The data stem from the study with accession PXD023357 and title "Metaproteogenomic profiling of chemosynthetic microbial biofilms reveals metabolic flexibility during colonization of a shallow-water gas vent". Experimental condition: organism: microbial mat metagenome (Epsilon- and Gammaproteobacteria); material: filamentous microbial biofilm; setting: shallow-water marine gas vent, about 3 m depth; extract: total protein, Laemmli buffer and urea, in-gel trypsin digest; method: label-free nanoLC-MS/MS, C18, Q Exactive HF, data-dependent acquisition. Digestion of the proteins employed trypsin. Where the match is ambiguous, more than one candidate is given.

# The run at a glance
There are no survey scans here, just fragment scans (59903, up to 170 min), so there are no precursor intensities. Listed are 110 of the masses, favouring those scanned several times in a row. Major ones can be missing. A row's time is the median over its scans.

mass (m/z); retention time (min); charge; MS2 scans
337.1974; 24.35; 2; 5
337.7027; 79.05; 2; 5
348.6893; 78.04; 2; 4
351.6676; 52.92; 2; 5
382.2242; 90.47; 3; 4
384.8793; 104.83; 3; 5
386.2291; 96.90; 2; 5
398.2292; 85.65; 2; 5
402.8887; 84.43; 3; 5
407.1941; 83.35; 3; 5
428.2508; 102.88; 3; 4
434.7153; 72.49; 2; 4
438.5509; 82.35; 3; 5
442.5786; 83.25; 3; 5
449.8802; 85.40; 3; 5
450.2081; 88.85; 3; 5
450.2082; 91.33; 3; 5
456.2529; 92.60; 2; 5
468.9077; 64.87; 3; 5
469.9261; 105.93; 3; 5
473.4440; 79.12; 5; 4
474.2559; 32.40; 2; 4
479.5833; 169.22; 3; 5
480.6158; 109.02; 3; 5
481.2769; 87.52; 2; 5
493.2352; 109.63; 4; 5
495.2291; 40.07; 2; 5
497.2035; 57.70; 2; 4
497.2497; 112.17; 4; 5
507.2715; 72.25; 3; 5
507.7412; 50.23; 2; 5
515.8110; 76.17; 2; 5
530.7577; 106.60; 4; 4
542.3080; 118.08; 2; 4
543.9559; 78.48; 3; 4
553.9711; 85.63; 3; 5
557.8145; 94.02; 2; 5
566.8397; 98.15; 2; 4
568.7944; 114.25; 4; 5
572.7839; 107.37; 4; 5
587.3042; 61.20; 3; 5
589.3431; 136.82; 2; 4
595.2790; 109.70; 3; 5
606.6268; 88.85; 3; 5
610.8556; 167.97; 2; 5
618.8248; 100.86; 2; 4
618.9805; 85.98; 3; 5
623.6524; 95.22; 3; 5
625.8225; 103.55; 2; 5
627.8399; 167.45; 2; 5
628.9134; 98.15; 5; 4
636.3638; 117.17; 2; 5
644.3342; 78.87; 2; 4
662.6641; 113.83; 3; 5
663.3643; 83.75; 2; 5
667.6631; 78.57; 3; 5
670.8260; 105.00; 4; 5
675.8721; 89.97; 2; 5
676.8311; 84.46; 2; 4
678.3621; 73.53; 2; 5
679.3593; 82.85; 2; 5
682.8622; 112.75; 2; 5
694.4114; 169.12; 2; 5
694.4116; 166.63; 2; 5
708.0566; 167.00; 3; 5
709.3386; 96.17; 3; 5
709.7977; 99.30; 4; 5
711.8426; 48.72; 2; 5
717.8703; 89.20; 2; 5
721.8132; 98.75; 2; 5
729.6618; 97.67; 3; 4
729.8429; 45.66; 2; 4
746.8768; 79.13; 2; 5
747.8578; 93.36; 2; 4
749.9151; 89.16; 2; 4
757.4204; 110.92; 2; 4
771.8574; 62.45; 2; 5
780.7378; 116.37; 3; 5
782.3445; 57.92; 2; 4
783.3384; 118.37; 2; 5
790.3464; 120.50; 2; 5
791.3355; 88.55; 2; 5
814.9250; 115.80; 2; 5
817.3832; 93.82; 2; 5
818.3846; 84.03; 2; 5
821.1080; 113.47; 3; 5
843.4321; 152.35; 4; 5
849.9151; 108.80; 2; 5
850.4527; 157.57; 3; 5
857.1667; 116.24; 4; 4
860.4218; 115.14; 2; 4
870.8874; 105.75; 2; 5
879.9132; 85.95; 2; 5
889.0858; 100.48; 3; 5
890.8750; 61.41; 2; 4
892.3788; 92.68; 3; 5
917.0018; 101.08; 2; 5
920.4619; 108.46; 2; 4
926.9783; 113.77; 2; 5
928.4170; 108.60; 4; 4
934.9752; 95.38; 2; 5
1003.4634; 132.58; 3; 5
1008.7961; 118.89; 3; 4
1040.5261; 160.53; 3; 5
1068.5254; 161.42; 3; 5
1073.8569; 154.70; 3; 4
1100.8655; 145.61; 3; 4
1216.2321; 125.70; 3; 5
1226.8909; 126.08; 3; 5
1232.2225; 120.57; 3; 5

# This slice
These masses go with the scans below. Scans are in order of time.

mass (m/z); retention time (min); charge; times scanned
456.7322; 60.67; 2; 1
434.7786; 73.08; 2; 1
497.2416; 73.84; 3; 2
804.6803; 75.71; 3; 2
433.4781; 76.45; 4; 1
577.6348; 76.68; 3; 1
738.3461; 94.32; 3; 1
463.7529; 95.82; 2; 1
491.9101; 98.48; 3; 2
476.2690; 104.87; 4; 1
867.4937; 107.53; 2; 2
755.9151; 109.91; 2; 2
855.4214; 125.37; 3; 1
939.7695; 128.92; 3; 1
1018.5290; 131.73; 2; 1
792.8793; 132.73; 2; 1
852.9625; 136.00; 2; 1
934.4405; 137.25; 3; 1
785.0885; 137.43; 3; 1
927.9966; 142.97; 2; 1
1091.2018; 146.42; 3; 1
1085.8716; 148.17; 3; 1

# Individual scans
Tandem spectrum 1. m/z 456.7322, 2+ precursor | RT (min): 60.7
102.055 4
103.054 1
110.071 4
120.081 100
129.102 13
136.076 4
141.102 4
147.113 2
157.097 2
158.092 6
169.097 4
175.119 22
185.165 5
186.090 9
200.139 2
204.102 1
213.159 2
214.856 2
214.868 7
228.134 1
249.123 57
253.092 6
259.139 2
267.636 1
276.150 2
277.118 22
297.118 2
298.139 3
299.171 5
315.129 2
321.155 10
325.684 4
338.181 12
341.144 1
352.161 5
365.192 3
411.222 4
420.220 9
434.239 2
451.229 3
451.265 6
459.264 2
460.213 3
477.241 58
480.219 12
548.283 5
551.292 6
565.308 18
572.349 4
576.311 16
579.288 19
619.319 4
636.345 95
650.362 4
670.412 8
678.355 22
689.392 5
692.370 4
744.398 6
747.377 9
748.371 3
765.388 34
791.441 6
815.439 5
Interpreted peaks: 175.12 = y1 +R, 338.18 = y2 +Y, 451.27 = y3 +I, 565.31 = y4 +N, 636.35 = y5 +A, 765.39 = y6 +E, 277.12 = b2 +FE, 158.09 = y1-17, 321.16 = y2-17, 434.24 = y3-17, 548.28 = y4-17, 619.32 = y5-17, 747.38 = y6-18, 249.12 = a2, 200.14 = int(NI-28), 228.13 = int(NI), 297.12 = int(EAN-18), 299.17 = int(ANI), 315.13 = int(EAN), 102.06 = imm E, 120.08 = imm F, 136.08 = imm Y
Proposed sequence: FEANIYR [99%]

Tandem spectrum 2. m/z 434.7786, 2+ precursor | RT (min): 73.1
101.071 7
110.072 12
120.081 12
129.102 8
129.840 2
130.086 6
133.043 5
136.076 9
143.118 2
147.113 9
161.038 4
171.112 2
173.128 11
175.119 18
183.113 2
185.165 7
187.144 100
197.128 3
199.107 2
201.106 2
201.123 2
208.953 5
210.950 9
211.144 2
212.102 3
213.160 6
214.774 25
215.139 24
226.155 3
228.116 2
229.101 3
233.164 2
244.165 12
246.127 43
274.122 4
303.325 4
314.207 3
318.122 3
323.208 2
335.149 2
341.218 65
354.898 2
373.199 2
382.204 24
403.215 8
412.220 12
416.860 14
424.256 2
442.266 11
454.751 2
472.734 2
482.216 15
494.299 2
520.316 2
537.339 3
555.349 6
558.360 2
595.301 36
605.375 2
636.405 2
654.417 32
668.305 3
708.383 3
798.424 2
Interpreted peaks: 147.11 = y1 +K, 244.17 = y2 +P, 341.22 = y3 +P, 442.27 = y4 +T, 555.35 = y5 +L, 654.42 = y6 +V, 215.14 = b2 +TI, 314.21 = b3 +V, 129.10 = y1-18, 130.09 = y1-17, 226.16 = y2-18, 323.21 = y3-18, 424.26 = y4-18, 537.34 = y5-18, 636.41 = y6-18, 197.13 = b2-18, 187.14 = a2, 171.11 = int(TP-28), 185.17 = int(IV-28), 199.11 = int(TP), 213.16 = int(IV)
Proposed sequence: TIVLTPPK [99%]

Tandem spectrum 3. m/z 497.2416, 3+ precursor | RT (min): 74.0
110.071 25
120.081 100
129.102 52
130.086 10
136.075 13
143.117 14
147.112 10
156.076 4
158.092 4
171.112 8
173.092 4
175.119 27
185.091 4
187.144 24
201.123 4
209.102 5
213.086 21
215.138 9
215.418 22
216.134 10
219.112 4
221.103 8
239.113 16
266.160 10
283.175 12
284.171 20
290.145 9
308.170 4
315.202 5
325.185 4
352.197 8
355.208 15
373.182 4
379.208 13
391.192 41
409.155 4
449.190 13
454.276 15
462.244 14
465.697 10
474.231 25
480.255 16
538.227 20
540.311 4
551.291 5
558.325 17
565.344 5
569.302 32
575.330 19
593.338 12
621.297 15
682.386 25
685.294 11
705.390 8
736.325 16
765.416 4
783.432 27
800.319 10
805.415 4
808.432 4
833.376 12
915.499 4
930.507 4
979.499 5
Interpreted peaks: 175.12 = y1 +R, 290.15 = y2 +D, 391.19 = y3 +T, 538.23 = y4 +M(+15.99), 685.29 = y5 +F, 800.32 = y6 +D, 449.19 = y7^2+ +P, 379.21 = b3 +LQH, 480.26 = b4 +T, 593.34 = b5 +L, 805.42 = b7 +PD, 158.09 = y1-17, 373.18 = y3-18, 474.23 = y4-64, 621.30 = y5-64, 736.33 = y6-64, 833.38 = y7-64, 462.24 = b4-18, 575.33 = b5-18, 565.34 = a5, 352.20 = int(HTL), 110.07 = imm H, 120.08 = imm F
Proposed sequence: LQHTLPDFM(+15.99)TDR [99%]

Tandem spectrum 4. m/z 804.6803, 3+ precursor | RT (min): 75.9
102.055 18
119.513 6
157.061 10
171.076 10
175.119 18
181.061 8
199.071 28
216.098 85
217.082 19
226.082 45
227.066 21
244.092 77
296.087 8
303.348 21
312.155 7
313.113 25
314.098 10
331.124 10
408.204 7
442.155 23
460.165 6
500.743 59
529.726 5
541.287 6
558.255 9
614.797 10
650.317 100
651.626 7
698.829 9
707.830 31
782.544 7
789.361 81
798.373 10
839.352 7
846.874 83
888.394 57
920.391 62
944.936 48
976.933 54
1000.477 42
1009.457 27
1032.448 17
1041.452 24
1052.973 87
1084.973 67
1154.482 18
Interpreted peaks: nothing assigned
Proposed sequence: none found

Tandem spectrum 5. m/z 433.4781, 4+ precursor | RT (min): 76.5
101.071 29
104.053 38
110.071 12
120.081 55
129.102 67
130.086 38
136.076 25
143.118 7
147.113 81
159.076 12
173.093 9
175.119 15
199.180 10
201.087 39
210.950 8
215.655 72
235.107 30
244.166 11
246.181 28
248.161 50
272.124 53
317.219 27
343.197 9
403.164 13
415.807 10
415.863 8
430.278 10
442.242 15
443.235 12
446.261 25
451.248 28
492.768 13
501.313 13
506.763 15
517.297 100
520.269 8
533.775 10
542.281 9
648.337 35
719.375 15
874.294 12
Interpreted peaks: 147.11 = y1 +K, 246.18 = y2 +V, 317.22 = y3 +A, 446.26 = y4 +E, 517.30 = y5 +A, 648.34 = y6 +M, 719.38 = y7 +A, 506.76 = b9^2+, 129.10 = y1-18, 130.09 = y1-17, 159.08 = int(TG), 173.09 = int(AE-28), 201.09 = int(AE), 272.12 = int(AEA), 343.20 = int(ITGA), 403.16 = int(AMAE), 101.07 = imm Q, 104.05 = imm M, 110.07 = imm H, 120.08 = imm F
Proposed sequence: EKHFITGAQAMAEAVK [99%]

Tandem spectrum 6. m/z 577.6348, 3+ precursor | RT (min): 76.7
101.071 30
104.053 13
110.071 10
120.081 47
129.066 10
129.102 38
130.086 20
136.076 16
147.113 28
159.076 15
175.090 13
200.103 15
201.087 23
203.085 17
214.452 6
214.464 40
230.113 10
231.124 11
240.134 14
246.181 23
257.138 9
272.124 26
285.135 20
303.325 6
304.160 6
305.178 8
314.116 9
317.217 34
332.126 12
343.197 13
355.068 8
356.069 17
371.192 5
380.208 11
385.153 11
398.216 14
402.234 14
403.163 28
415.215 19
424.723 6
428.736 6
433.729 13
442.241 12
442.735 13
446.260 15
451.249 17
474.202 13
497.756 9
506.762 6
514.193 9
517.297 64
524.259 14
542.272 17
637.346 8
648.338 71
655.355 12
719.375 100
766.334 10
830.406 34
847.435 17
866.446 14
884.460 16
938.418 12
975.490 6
Same neutral mass as scan 5, at another charge and at about the same time. Recurring here: scan 5's b9^2+, y1, y2, y3, y4, y5, y6 and y7.
Interpreted peaks: 147.11 = y1 +K, 246.18 = y2 +V, 317.22 = y3 +A, 446.26 = y4 +E, 517.30 = y5 +A, 648.34 = y6 +M, 719.38 = y7 +A, 847.44 = y8 +Q, 975.49 = y10 +GA, 542.27 = b4, 655.36 = b5 +I, 884.46 = b8 +TGA, 442.74 = b8^2+, 506.76 = b9^2+ +Q, 129.10 = y1-18, 130.09 = y1-17, 830.41 = y8-17, 415.22 = y8-18^2+, 240.13 = b2-18, 524.26 = b4-18, 637.35 = b5-18, 866.45 = b8-18, 433.73 = b8-18^2+, 497.76 = b9-18^2+, 129.07 = int(GA), 159.08 = int(TG), 175.09 = int(AM-28), 200.10 = int(AQ), 201.09 = int(AE), 203.09 = int(AM), 230.11 = int(TGA), 257.14 = int(HF-28), 272.12 = int(AEA), 285.14 = int(HF), 314.12 = int(MAE-18), 332.13 = int(MAE), 343.20 = int(ITGA), 371.19 = int(AEAV), 398.22 = int(HFI), 403.16 = int(AMAE), 101.07 = imm Q, 104.05 = imm M, 110.07 = imm H, 120.08 = imm F
Proposed sequence: EKHFITGAQAMAEAVK [99%]

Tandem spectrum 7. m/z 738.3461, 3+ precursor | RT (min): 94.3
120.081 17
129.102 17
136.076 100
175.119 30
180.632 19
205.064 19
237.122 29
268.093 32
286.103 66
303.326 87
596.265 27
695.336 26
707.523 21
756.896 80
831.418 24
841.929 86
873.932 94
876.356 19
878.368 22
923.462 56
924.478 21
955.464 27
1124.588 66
Interpreted peaks: 175.12 = y1 +R, 596.27 = y4 +EYE, 695.34 = y5 +V, 924.48 = y7 +TK, 1124.59 = y9 +SL, 756.90 = y13^2+, 873.93 = y15^2+ +SM(+15.99), 955.46 = y16^2+ +Y, 841.93 = y15-64^2+, 923.46 = y16-64^2+, 286.10 = b3-18, 136.08 = imm Y
Proposed sequence: DSTYSM(+15.99)SSTLSLTKVEYER [90%]

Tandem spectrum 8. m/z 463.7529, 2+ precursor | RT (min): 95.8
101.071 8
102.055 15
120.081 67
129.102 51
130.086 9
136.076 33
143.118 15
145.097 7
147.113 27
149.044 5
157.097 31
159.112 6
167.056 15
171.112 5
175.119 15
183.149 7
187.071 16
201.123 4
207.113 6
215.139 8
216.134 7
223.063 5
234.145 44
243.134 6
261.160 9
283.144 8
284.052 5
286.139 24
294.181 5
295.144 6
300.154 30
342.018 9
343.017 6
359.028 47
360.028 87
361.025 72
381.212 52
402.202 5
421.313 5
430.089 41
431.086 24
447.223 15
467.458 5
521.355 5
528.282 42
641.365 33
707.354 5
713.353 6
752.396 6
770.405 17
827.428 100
Interpreted peaks: 147.11 = y1 +K, 234.15 = y2 +S, 381.21 = y3 +F, 528.28 = y4 +F, 641.37 = y5 +I, 770.41 = y6 +E, 827.43 = y7 +G, 157.10 = b2 +VG, 286.14 = b3 +E, 130.09 = y1-17, 216.13 = y2-18, 752.40 = y6-18, 129.10 = a2, 187.07 = int(GE), 215.14 = int(EI-28), 243.13 = int(EI), 261.16 = int(IF), 295.14 = int(FF), 300.15 = int(GEI), 447.22 = int(GEIF), 102.06 = imm E, 120.08 = imm F
Proposed sequence: VGEIFFSK [55%] / VGELFFSK [45%]
These differ only by I and L, which have the same mass.

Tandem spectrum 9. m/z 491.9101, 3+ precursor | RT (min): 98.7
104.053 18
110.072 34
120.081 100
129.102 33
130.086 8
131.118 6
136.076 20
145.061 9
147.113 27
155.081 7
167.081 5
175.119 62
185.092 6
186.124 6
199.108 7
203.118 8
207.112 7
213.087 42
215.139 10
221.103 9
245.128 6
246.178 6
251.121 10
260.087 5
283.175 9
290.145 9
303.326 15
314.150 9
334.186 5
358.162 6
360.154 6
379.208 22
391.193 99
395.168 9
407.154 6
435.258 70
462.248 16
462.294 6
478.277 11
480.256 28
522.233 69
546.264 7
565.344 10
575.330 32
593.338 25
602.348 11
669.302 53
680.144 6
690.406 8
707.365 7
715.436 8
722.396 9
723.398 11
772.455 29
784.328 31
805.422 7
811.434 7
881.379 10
Compared with scan 3, the neutral mass is about 15.99 Da lighter. Recurring here: scan 3's b3, b4, b5, b7, y1, y2 and y3. Shifted by that mass: scan 3's y4 to 522.23, y5 to 669.30, y6 to 784.33.
Interpreted peaks: 175.12 = y1 +R, 290.15 = y2 +D, 391.19 = y3 +T, 522.23 = y4 +M, 669.30 = y5 +F, 784.33 = y6 +D, 881.38 = y7 +P, 379.21 = b3 +LQH, 480.26 = b4 +T, 593.34 = b5 +L, 805.42 = b7 +PD, 462.25 = b4-18, 575.33 = b5-18, 565.34 = a5, 185.09 = int(PD-28), 213.09 = int(PD), 215.14 = int(TL), 360.15 = int(PDF), 104.05 = imm M, 110.07 = imm H, 120.08 = imm F
Proposed sequence: LQHTLPDFMTDR [99%]

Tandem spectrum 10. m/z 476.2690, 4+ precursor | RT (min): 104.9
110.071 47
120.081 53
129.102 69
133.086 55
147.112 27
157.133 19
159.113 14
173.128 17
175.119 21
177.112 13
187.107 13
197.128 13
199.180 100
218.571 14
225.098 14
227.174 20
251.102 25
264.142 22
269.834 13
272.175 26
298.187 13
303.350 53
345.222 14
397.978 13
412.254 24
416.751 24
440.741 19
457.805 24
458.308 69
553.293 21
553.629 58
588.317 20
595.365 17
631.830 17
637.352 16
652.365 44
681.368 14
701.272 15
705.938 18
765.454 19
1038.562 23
Interpreted peaks: 175.12 = y1 +R, 345.22 = y3 +VA, 458.31 = y4 +L, 595.37 = y5 +H, 298.19 = y5^2+, 1038.56 = y10, 588.32 = y11^2+ +H, 631.83 = y12^2+ +S, 681.37 = y13^2+ +V, 227.17 = b2 +LL, 199.18 = a2, 110.07 = imm H
Proposed sequence: LLQSVVSHGASDLHLVAR [99%]

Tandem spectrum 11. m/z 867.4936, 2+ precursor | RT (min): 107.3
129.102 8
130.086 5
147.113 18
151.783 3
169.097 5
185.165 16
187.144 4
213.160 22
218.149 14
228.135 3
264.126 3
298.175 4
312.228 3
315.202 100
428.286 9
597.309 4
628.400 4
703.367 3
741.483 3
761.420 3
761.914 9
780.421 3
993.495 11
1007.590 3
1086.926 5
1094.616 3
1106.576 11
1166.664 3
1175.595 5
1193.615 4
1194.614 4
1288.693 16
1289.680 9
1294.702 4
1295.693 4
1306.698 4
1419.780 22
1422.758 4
Interpreted peaks: nothing assigned
Proposed sequence: not identified

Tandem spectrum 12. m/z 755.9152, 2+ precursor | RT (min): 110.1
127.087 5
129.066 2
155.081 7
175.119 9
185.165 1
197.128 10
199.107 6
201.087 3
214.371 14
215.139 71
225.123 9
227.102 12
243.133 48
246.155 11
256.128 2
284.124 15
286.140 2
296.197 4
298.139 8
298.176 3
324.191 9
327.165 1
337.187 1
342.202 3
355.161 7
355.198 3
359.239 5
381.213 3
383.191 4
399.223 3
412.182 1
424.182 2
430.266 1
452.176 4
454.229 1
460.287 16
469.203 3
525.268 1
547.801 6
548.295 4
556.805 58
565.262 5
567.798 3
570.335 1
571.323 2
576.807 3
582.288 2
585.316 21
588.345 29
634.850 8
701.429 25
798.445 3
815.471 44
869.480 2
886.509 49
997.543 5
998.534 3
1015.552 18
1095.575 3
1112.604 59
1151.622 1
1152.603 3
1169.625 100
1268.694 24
Interpreted peaks: 175.12 = y1 +R, 246.16 = y2 +A, 359.24 = y3 +L, 460.29 = y4 +T, 588.35 = y5 +Q, 701.43 = y6 +L, 815.47 = y7 +N, 886.51 = y8 +A, 1015.55 = y9 +E, 1112.60 = y10 +P, 556.81 = y10^2+, 1169.63 = y11 +G, 585.32 = y11^2+, 1268.69 = y12 +V, 634.85 = y12^2+, 243.13 = b2 +EI, 342.20 = b3 +V, 399.22 = b4 +G, 570.34 = y5-18, 571.32 = y5-17, 798.45 = y7-17, 869.48 = y8-17, 997.54 = y9-18, 998.53 = y9-17, 1095.58 = y10-17, 547.80 = y10-18^2+, 548.30 = y10-17^2+, 1151.62 = y11-18, 576.81 = y11-17^2+, 225.12 = b2-18, 324.19 = b3-18, 381.21 = b4-18, 215.14 = a2, 127.09 = int(GP-28), 155.08 = int(GP), 199.11 = int(PE-28), 201.09 = int(EA), 227.10 = int(PE), 284.12 = int(GPE), 298.14 = int(PEA), 355.16 = int(GPEA), 383.19 = int(VGPE), 412.18 = int(PEAN), 525.27 = int(PEANL)
Proposed sequence: EIVGPEANLQTLAR [99%]

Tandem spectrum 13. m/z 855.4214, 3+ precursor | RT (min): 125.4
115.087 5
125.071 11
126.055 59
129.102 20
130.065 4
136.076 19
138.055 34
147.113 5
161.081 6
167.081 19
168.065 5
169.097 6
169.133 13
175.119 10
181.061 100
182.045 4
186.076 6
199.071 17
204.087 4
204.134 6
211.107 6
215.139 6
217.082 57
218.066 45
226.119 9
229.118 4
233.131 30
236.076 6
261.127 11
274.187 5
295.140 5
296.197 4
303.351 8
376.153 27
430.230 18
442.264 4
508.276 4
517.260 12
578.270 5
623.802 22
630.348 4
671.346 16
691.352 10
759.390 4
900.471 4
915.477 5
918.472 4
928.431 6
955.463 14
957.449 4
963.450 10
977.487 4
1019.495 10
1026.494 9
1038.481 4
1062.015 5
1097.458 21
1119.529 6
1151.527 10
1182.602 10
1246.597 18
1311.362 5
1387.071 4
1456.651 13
Interpreted peaks: 147.11 = y1 +K, 204.13 = y2 +G, 430.23 = y4 +PE, 517.26 = y5 +S, 630.35 = y6 +L, 759.39 = y7 +E, 915.48 = y9 +GV, 1246.60 = y12 +PSM(+15.99), 623.80 = y12^2+, 215.14 = b2 +IT, 129.10 = y1-18, 1182.60 = y12-64, 136.08 = imm Y
Proposed sequence: ITIGPVGYMPQ(+0.98)SAPSM(+15.99)GVELSPEGK via the M+2 peak [85%]

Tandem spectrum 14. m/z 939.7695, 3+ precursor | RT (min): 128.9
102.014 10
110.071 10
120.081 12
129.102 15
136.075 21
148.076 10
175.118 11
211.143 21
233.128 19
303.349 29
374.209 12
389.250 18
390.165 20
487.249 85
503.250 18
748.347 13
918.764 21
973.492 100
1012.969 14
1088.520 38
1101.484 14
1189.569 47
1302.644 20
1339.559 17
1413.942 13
Interpreted peaks: 175.12 = y1 +R, 389.25 = y3 +TL, 748.35 = y6 +EDD, 973.49 = y8 +PK, 487.25 = y8^2+, 1088.52 = y9 +D, 1189.57 = y10 +T, 1302.64 = y11 +L, 1101.48 = y18^2+, 211.14 = b2 +LP, 374.21 = b3 +Y, 503.25 = b4 +E, 390.17 = int(PYE), 136.08 = imm Y
Proposed sequence: LPYELNC(+57.02)SYM(+15.99)DILTDPKEDDTLR [99%]

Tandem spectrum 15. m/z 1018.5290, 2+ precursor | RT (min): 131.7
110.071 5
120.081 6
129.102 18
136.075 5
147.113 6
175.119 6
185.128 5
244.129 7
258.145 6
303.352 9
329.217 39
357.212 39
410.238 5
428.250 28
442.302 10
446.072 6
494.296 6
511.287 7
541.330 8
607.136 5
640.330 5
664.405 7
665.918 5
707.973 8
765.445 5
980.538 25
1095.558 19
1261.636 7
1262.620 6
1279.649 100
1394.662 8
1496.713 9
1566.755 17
Interpreted peaks: 147.11 = y1 +K, 494.30 = y4 +FSL, 664.41 = y6 +GI, 765.45 = y7 +T, 980.54 = y10 +GGT, 1095.56 = y11 +N(+0.98), 1279.65 = y13 +PS, 640.33 = y13^2+, 1394.66 = y14 +D, 1566.76 = y16 +AT, 258.15 = b3 +LSG, 357.21 = b4 +V, 541.33 = b6 +IA, 129.10 = y1-18, 329.22 = y3-18, 1261.64 = y13-18, 1262.62 = y13-17, 185.13 = int(IA), 244.13 = int(SGV), 120.08 = imm F
Proposed sequence: LSGVIATDPSN(+0.98)GGTTGIFSLK [99%]

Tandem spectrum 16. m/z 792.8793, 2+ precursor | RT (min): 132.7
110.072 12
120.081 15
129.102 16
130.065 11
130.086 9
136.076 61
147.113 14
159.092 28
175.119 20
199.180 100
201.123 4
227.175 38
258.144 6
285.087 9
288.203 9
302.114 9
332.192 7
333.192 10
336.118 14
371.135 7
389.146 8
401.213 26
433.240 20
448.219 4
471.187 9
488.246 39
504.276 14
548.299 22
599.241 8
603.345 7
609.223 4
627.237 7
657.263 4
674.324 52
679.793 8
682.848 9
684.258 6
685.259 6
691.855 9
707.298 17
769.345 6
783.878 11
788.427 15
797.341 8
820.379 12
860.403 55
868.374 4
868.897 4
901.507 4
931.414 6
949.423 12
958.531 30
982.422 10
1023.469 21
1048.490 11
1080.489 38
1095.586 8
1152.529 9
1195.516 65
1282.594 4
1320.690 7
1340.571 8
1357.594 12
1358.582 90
Interpreted peaks: 175.12 = y1 +R, 401.21 = y3 +PE, 488.25 = y4 +S, 674.32 = y5 +W, 860.40 = y6 +W, 1023.47 = y7 +Y, 1080.49 = y8 +G, 1195.52 = y9 +N(+0.98), 1358.58 = y10 +Y, 679.79 = y10^2+, 227.18 = b2 +LI, 1340.57 = y10-18, 199.18 = a2, 783.88 = precursor-18^2+, 336.12 = int(YN(+0.98)G), 136.08 = imm Y, 159.09 = imm W
Proposed sequence: LIYN(+0.98)GYWWSPER [99%]

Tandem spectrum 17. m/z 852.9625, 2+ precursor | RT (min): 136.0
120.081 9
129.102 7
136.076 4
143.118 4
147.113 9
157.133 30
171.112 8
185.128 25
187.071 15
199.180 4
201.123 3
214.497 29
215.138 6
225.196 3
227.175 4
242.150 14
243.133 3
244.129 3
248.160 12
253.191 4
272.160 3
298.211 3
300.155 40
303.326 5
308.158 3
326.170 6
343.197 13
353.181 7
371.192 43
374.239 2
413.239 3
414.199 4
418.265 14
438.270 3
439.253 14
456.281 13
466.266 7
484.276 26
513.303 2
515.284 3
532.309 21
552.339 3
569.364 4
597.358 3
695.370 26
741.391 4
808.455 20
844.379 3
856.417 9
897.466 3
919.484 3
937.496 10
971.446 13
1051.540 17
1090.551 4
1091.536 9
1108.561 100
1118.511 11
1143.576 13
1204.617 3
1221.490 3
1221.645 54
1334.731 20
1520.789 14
Interpreted peaks: 147.11 = y1 +K, 248.16 = y2 +T, 418.27 = y4 +GL, 532.31 = y5 +N, 695.37 = y6 +Y, 808.46 = y7 +L, 937.50 = y8 +E, 1051.54 = y9 +N, 1108.56 = y10 +G, 1221.65 = y11 +L, 1334.73 = y12 +L, 1520.79 = y14 +GE, 185.13 = b2 +AI, 242.15 = b3 +G, 371.19 = b4 +E, 484.28 = b5 +L, 597.36 = b6 +L, 897.47 = b9 +GNE, 129.10 = y1-18, 515.28 = y5-17, 919.48 = y8-18, 1090.55 = y10-18, 1091.54 = y10-17, 1204.62 = y11-17, 353.18 = b4-18, 466.27 = b5-18, 157.13 = a2, 343.20 = a4, 456.28 = a5, 569.36 = a6, 143.12 = int(IG-28), 171.11 = int(IG), 187.07 = int(GE), 199.18 = int(LL-28), 215.14 = int(LT), 227.18 = int(LL), 243.13 = int(EL), 272.16 = int(GLT), 300.16 = int(IGE), 413.24 = int(IGEL), 414.20 = int(LGNE), 136.08 = imm Y
Proposed sequence: AIGELLGNELYNGLTK [99%]

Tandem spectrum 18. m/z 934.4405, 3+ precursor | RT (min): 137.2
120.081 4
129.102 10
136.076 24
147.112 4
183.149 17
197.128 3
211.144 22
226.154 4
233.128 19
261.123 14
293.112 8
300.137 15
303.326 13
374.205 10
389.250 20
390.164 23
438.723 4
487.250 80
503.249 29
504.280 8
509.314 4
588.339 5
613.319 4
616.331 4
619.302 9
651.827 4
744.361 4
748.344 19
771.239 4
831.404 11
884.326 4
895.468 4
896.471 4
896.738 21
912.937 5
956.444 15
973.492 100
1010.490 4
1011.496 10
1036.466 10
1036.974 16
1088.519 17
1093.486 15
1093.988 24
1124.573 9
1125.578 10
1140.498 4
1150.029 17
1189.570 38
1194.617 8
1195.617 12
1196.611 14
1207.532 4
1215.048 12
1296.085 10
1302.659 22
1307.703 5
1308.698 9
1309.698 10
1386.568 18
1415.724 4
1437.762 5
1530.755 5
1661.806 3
Compared with scan 14, this peptide measures about 15.99 Da lighter. Recurring here: scan 14's b4, y3, y6, y8, y8^2+, y9, y10 and y11. Moved by the same mass, divided by the ion's charge: scan 14's y18^2+ to 1093.49.
Interpreted peaks: 389.25 = y3 +TLR, 504.28 = y4 +D, 619.30 = y5 +D, 748.34 = y6 +E, 438.72 = y7^2+ +K, 973.49 = y8 +P, 487.25 = y8^2+, 1088.52 = y9 +D, 1189.57 = y10 +T, 1302.66 = y11 +L, 651.83 = y11^2+, 1415.72 = y12 +I, 1530.76 = y13 +D, 1661.81 = y14 +M, 831.40 = y14^2+, 912.94 = y15^2+ +Y, 956.44 = y16^2+ +S, 1036.47 = y17^2+ +C(+57.02), 1093.49 = y18^2+ +N, 1150.03 = y19^2+ +L, 1296.09 = y21^2+ +YE, 896.74 = y22^3+ +P, 211.14 = b2 +LP, 374.21 = b3 +Y, 503.25 = b4 +E, 616.33 = b5 +L, 1140.50 = b9, 1386.57 = b11 +MD, 183.15 = a2, 588.34 = a5, 226.15 = int(PK), 233.13 = int(PY-28), 261.12 = int(PY), 293.11 = int(YE), 390.16 = int(PYE), 136.08 = imm Y, 1036.97 = y17^2+ M+1, 1093.99 = y18^2+ M+1
Proposed sequence: LPYELNC(+57.02)SYMDILTDPKEDDTLR [99%]

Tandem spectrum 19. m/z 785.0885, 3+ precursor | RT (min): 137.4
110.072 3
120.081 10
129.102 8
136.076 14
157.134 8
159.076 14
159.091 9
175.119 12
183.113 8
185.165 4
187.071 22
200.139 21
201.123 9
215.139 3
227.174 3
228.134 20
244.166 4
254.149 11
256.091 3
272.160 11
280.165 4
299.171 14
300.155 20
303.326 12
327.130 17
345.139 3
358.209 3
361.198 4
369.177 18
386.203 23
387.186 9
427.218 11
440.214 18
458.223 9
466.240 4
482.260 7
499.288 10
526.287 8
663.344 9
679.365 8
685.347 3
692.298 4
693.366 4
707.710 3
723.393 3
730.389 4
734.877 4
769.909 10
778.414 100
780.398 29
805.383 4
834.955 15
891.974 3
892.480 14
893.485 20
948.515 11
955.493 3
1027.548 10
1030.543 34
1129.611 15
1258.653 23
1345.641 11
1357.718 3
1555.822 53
Interpreted peaks: 175.12 = y1 +R, 466.24 = y3 +YQ, 693.37 = y5 +NI, 780.40 = y6 +S, 893.49 = y7 +L, 1030.54 = y8 +H, 1129.61 = y9 +V, 1258.65 = y10 +E, 1357.72 = y11 +V, 679.37 = y11^2+, 1555.82 = y13 +PT, 778.41 = y13^2+, 834.96 = y14^2+ +I, 891.97 = y15^2+ +N, 948.52 = y16^2+ +I, 1027.55 = y18^2+ +SA, 187.07 = b2 +DA, 300.16 = b3 +I, 387.19 = b4 +S, 458.22 = b5 +A, 685.35 = b7 +IN, 369.18 = b4-18, 440.21 = b5-18, 159.08 = a2, 272.16 = a3, 183.11 = int(IS-18), 200.14 = int(IN-28), 201.12 = int(IS), 228.13 = int(IN), 299.17 = int(AIN), 386.20 = int(SAIN), 427.22 = int(PTVE), 526.29 = int(PTVEV), 663.34 = int(PTVEVH), 110.07 = imm H, 136.08 = imm Y
Proposed sequence: DAISAINIPTVEVHLSNIYQR [99%]

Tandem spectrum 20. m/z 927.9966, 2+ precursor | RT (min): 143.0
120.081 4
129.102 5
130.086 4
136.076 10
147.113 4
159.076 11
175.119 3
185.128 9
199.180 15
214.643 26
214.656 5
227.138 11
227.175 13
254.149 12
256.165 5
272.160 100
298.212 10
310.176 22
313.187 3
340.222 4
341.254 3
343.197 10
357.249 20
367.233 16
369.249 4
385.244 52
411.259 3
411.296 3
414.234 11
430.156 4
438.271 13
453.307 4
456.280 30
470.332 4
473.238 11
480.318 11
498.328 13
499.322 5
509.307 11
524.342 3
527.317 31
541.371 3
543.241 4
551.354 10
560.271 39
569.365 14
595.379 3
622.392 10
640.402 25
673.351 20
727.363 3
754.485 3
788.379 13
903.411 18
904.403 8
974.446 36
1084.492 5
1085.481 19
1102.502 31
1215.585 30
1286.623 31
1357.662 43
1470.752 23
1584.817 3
Interpreted peaks: nothing assigned
Proposed sequence: no confident match

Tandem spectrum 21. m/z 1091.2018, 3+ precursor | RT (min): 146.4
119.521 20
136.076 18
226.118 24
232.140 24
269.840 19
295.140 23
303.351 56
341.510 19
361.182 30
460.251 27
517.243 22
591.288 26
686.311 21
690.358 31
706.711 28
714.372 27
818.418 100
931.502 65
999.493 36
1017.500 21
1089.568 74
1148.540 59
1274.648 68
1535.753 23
Interpreted peaks: 232.14 = y2 +GR, 361.18 = y3 +E, 460.25 = y4 +V, 591.29 = y5 +M, 690.36 = y6 +V, 818.42 = y8 +GA, 931.50 = y9 +L, 1089.57 = y11 +GT, 1274.65 = y13 +NA, 1535.75 = y15 +NF, 517.24 = b5, 1017.50 = b11, 1148.54 = b12 +M, 999.49 = b11-18, 226.12 = int(PGA), 136.08 = imm Y
Proposed sequence: M(+15.99)GAQLAAGTTVMPGASYINFNAGTLGAVMVEGR [90%]

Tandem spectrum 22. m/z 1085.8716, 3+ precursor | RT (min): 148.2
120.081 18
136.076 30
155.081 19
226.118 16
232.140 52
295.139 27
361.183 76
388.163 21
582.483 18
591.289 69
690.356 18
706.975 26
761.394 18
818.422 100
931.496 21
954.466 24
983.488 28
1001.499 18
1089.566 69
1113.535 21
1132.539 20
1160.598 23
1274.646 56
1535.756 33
Relative to scan 21, this peptide measures about 15.99 Da lighter. Shared peaks include that scan's y3, y5, y6, y8, y9, y11, y13 and y15. Shifted by that mass: that scan's b11 to 1001.50, b12 to 1132.54.
Interpreted peaks: 232.14 = y2 +GR, 361.18 = y3 +E, 591.29 = y5 +MV, 690.36 = y6 +V, 761.39 = y7 +A, 818.42 = y8 +G, 931.50 = y9 +L, 1089.57 = y11 +GT, 1160.60 = y12 +A, 1274.65 = y13 +N, 1535.76 = y15 +NF, 388.16 = b4, 1001.50 = b11, 1132.54 = b12 +M, 983.49 = b11-18, 155.08 = int(PG), 226.12 = int(PGA), 120.08 = imm F, 136.08 = imm Y
Proposed sequence: MGAQLAAGTTVMPGASYINFNAGTLGAVMVEGR [90%]

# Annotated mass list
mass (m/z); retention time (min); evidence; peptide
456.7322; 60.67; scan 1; FEANIYR
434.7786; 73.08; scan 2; TIVLTPPK
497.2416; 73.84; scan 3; LQHTLPDFM(+15.99)TDR
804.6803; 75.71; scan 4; unknown
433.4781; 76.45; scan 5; EKHFITGAQAMAEAVK
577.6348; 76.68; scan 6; EKHFITGAQAMAEAVK
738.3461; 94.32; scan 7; DSTYSM(+15.99)SSTLSLTKVEYER
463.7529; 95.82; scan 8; VGEIFFSK (I or L uncertain)
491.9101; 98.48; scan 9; LQHTLPDFMTDR
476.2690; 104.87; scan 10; LLQSVVSHGASDLHLVAR
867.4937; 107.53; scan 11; unknown
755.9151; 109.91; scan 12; EIVGPEANLQTLAR
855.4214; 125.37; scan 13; ITIGPVGYMPQ(+0.98)SAPSM(+15.99)GVELSPEGK via the M+2 peak
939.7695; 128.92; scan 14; LPYELNC(+57.02)SYM(+15.99)DILTDPKEDDTLR
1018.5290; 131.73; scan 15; LSGVIATDPSN(+0.98)GGTTGIFSLK
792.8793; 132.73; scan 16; LIYN(+0.98)GYWWSPER
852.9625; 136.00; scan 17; AIGELLGNELYNGLTK
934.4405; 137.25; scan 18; LPYELNC(+57.02)SYMDILTDPKEDDTLR
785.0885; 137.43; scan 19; DAISAINIPTVEVHLSNIYQR
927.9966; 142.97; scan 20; unknown
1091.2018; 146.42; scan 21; M(+15.99)GAQLAAGTTVMPGASYINFNAGTLGAVMVEGR
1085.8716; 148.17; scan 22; MGAQLAAGTTVMPGASYINFNAGTLGAVMVEGR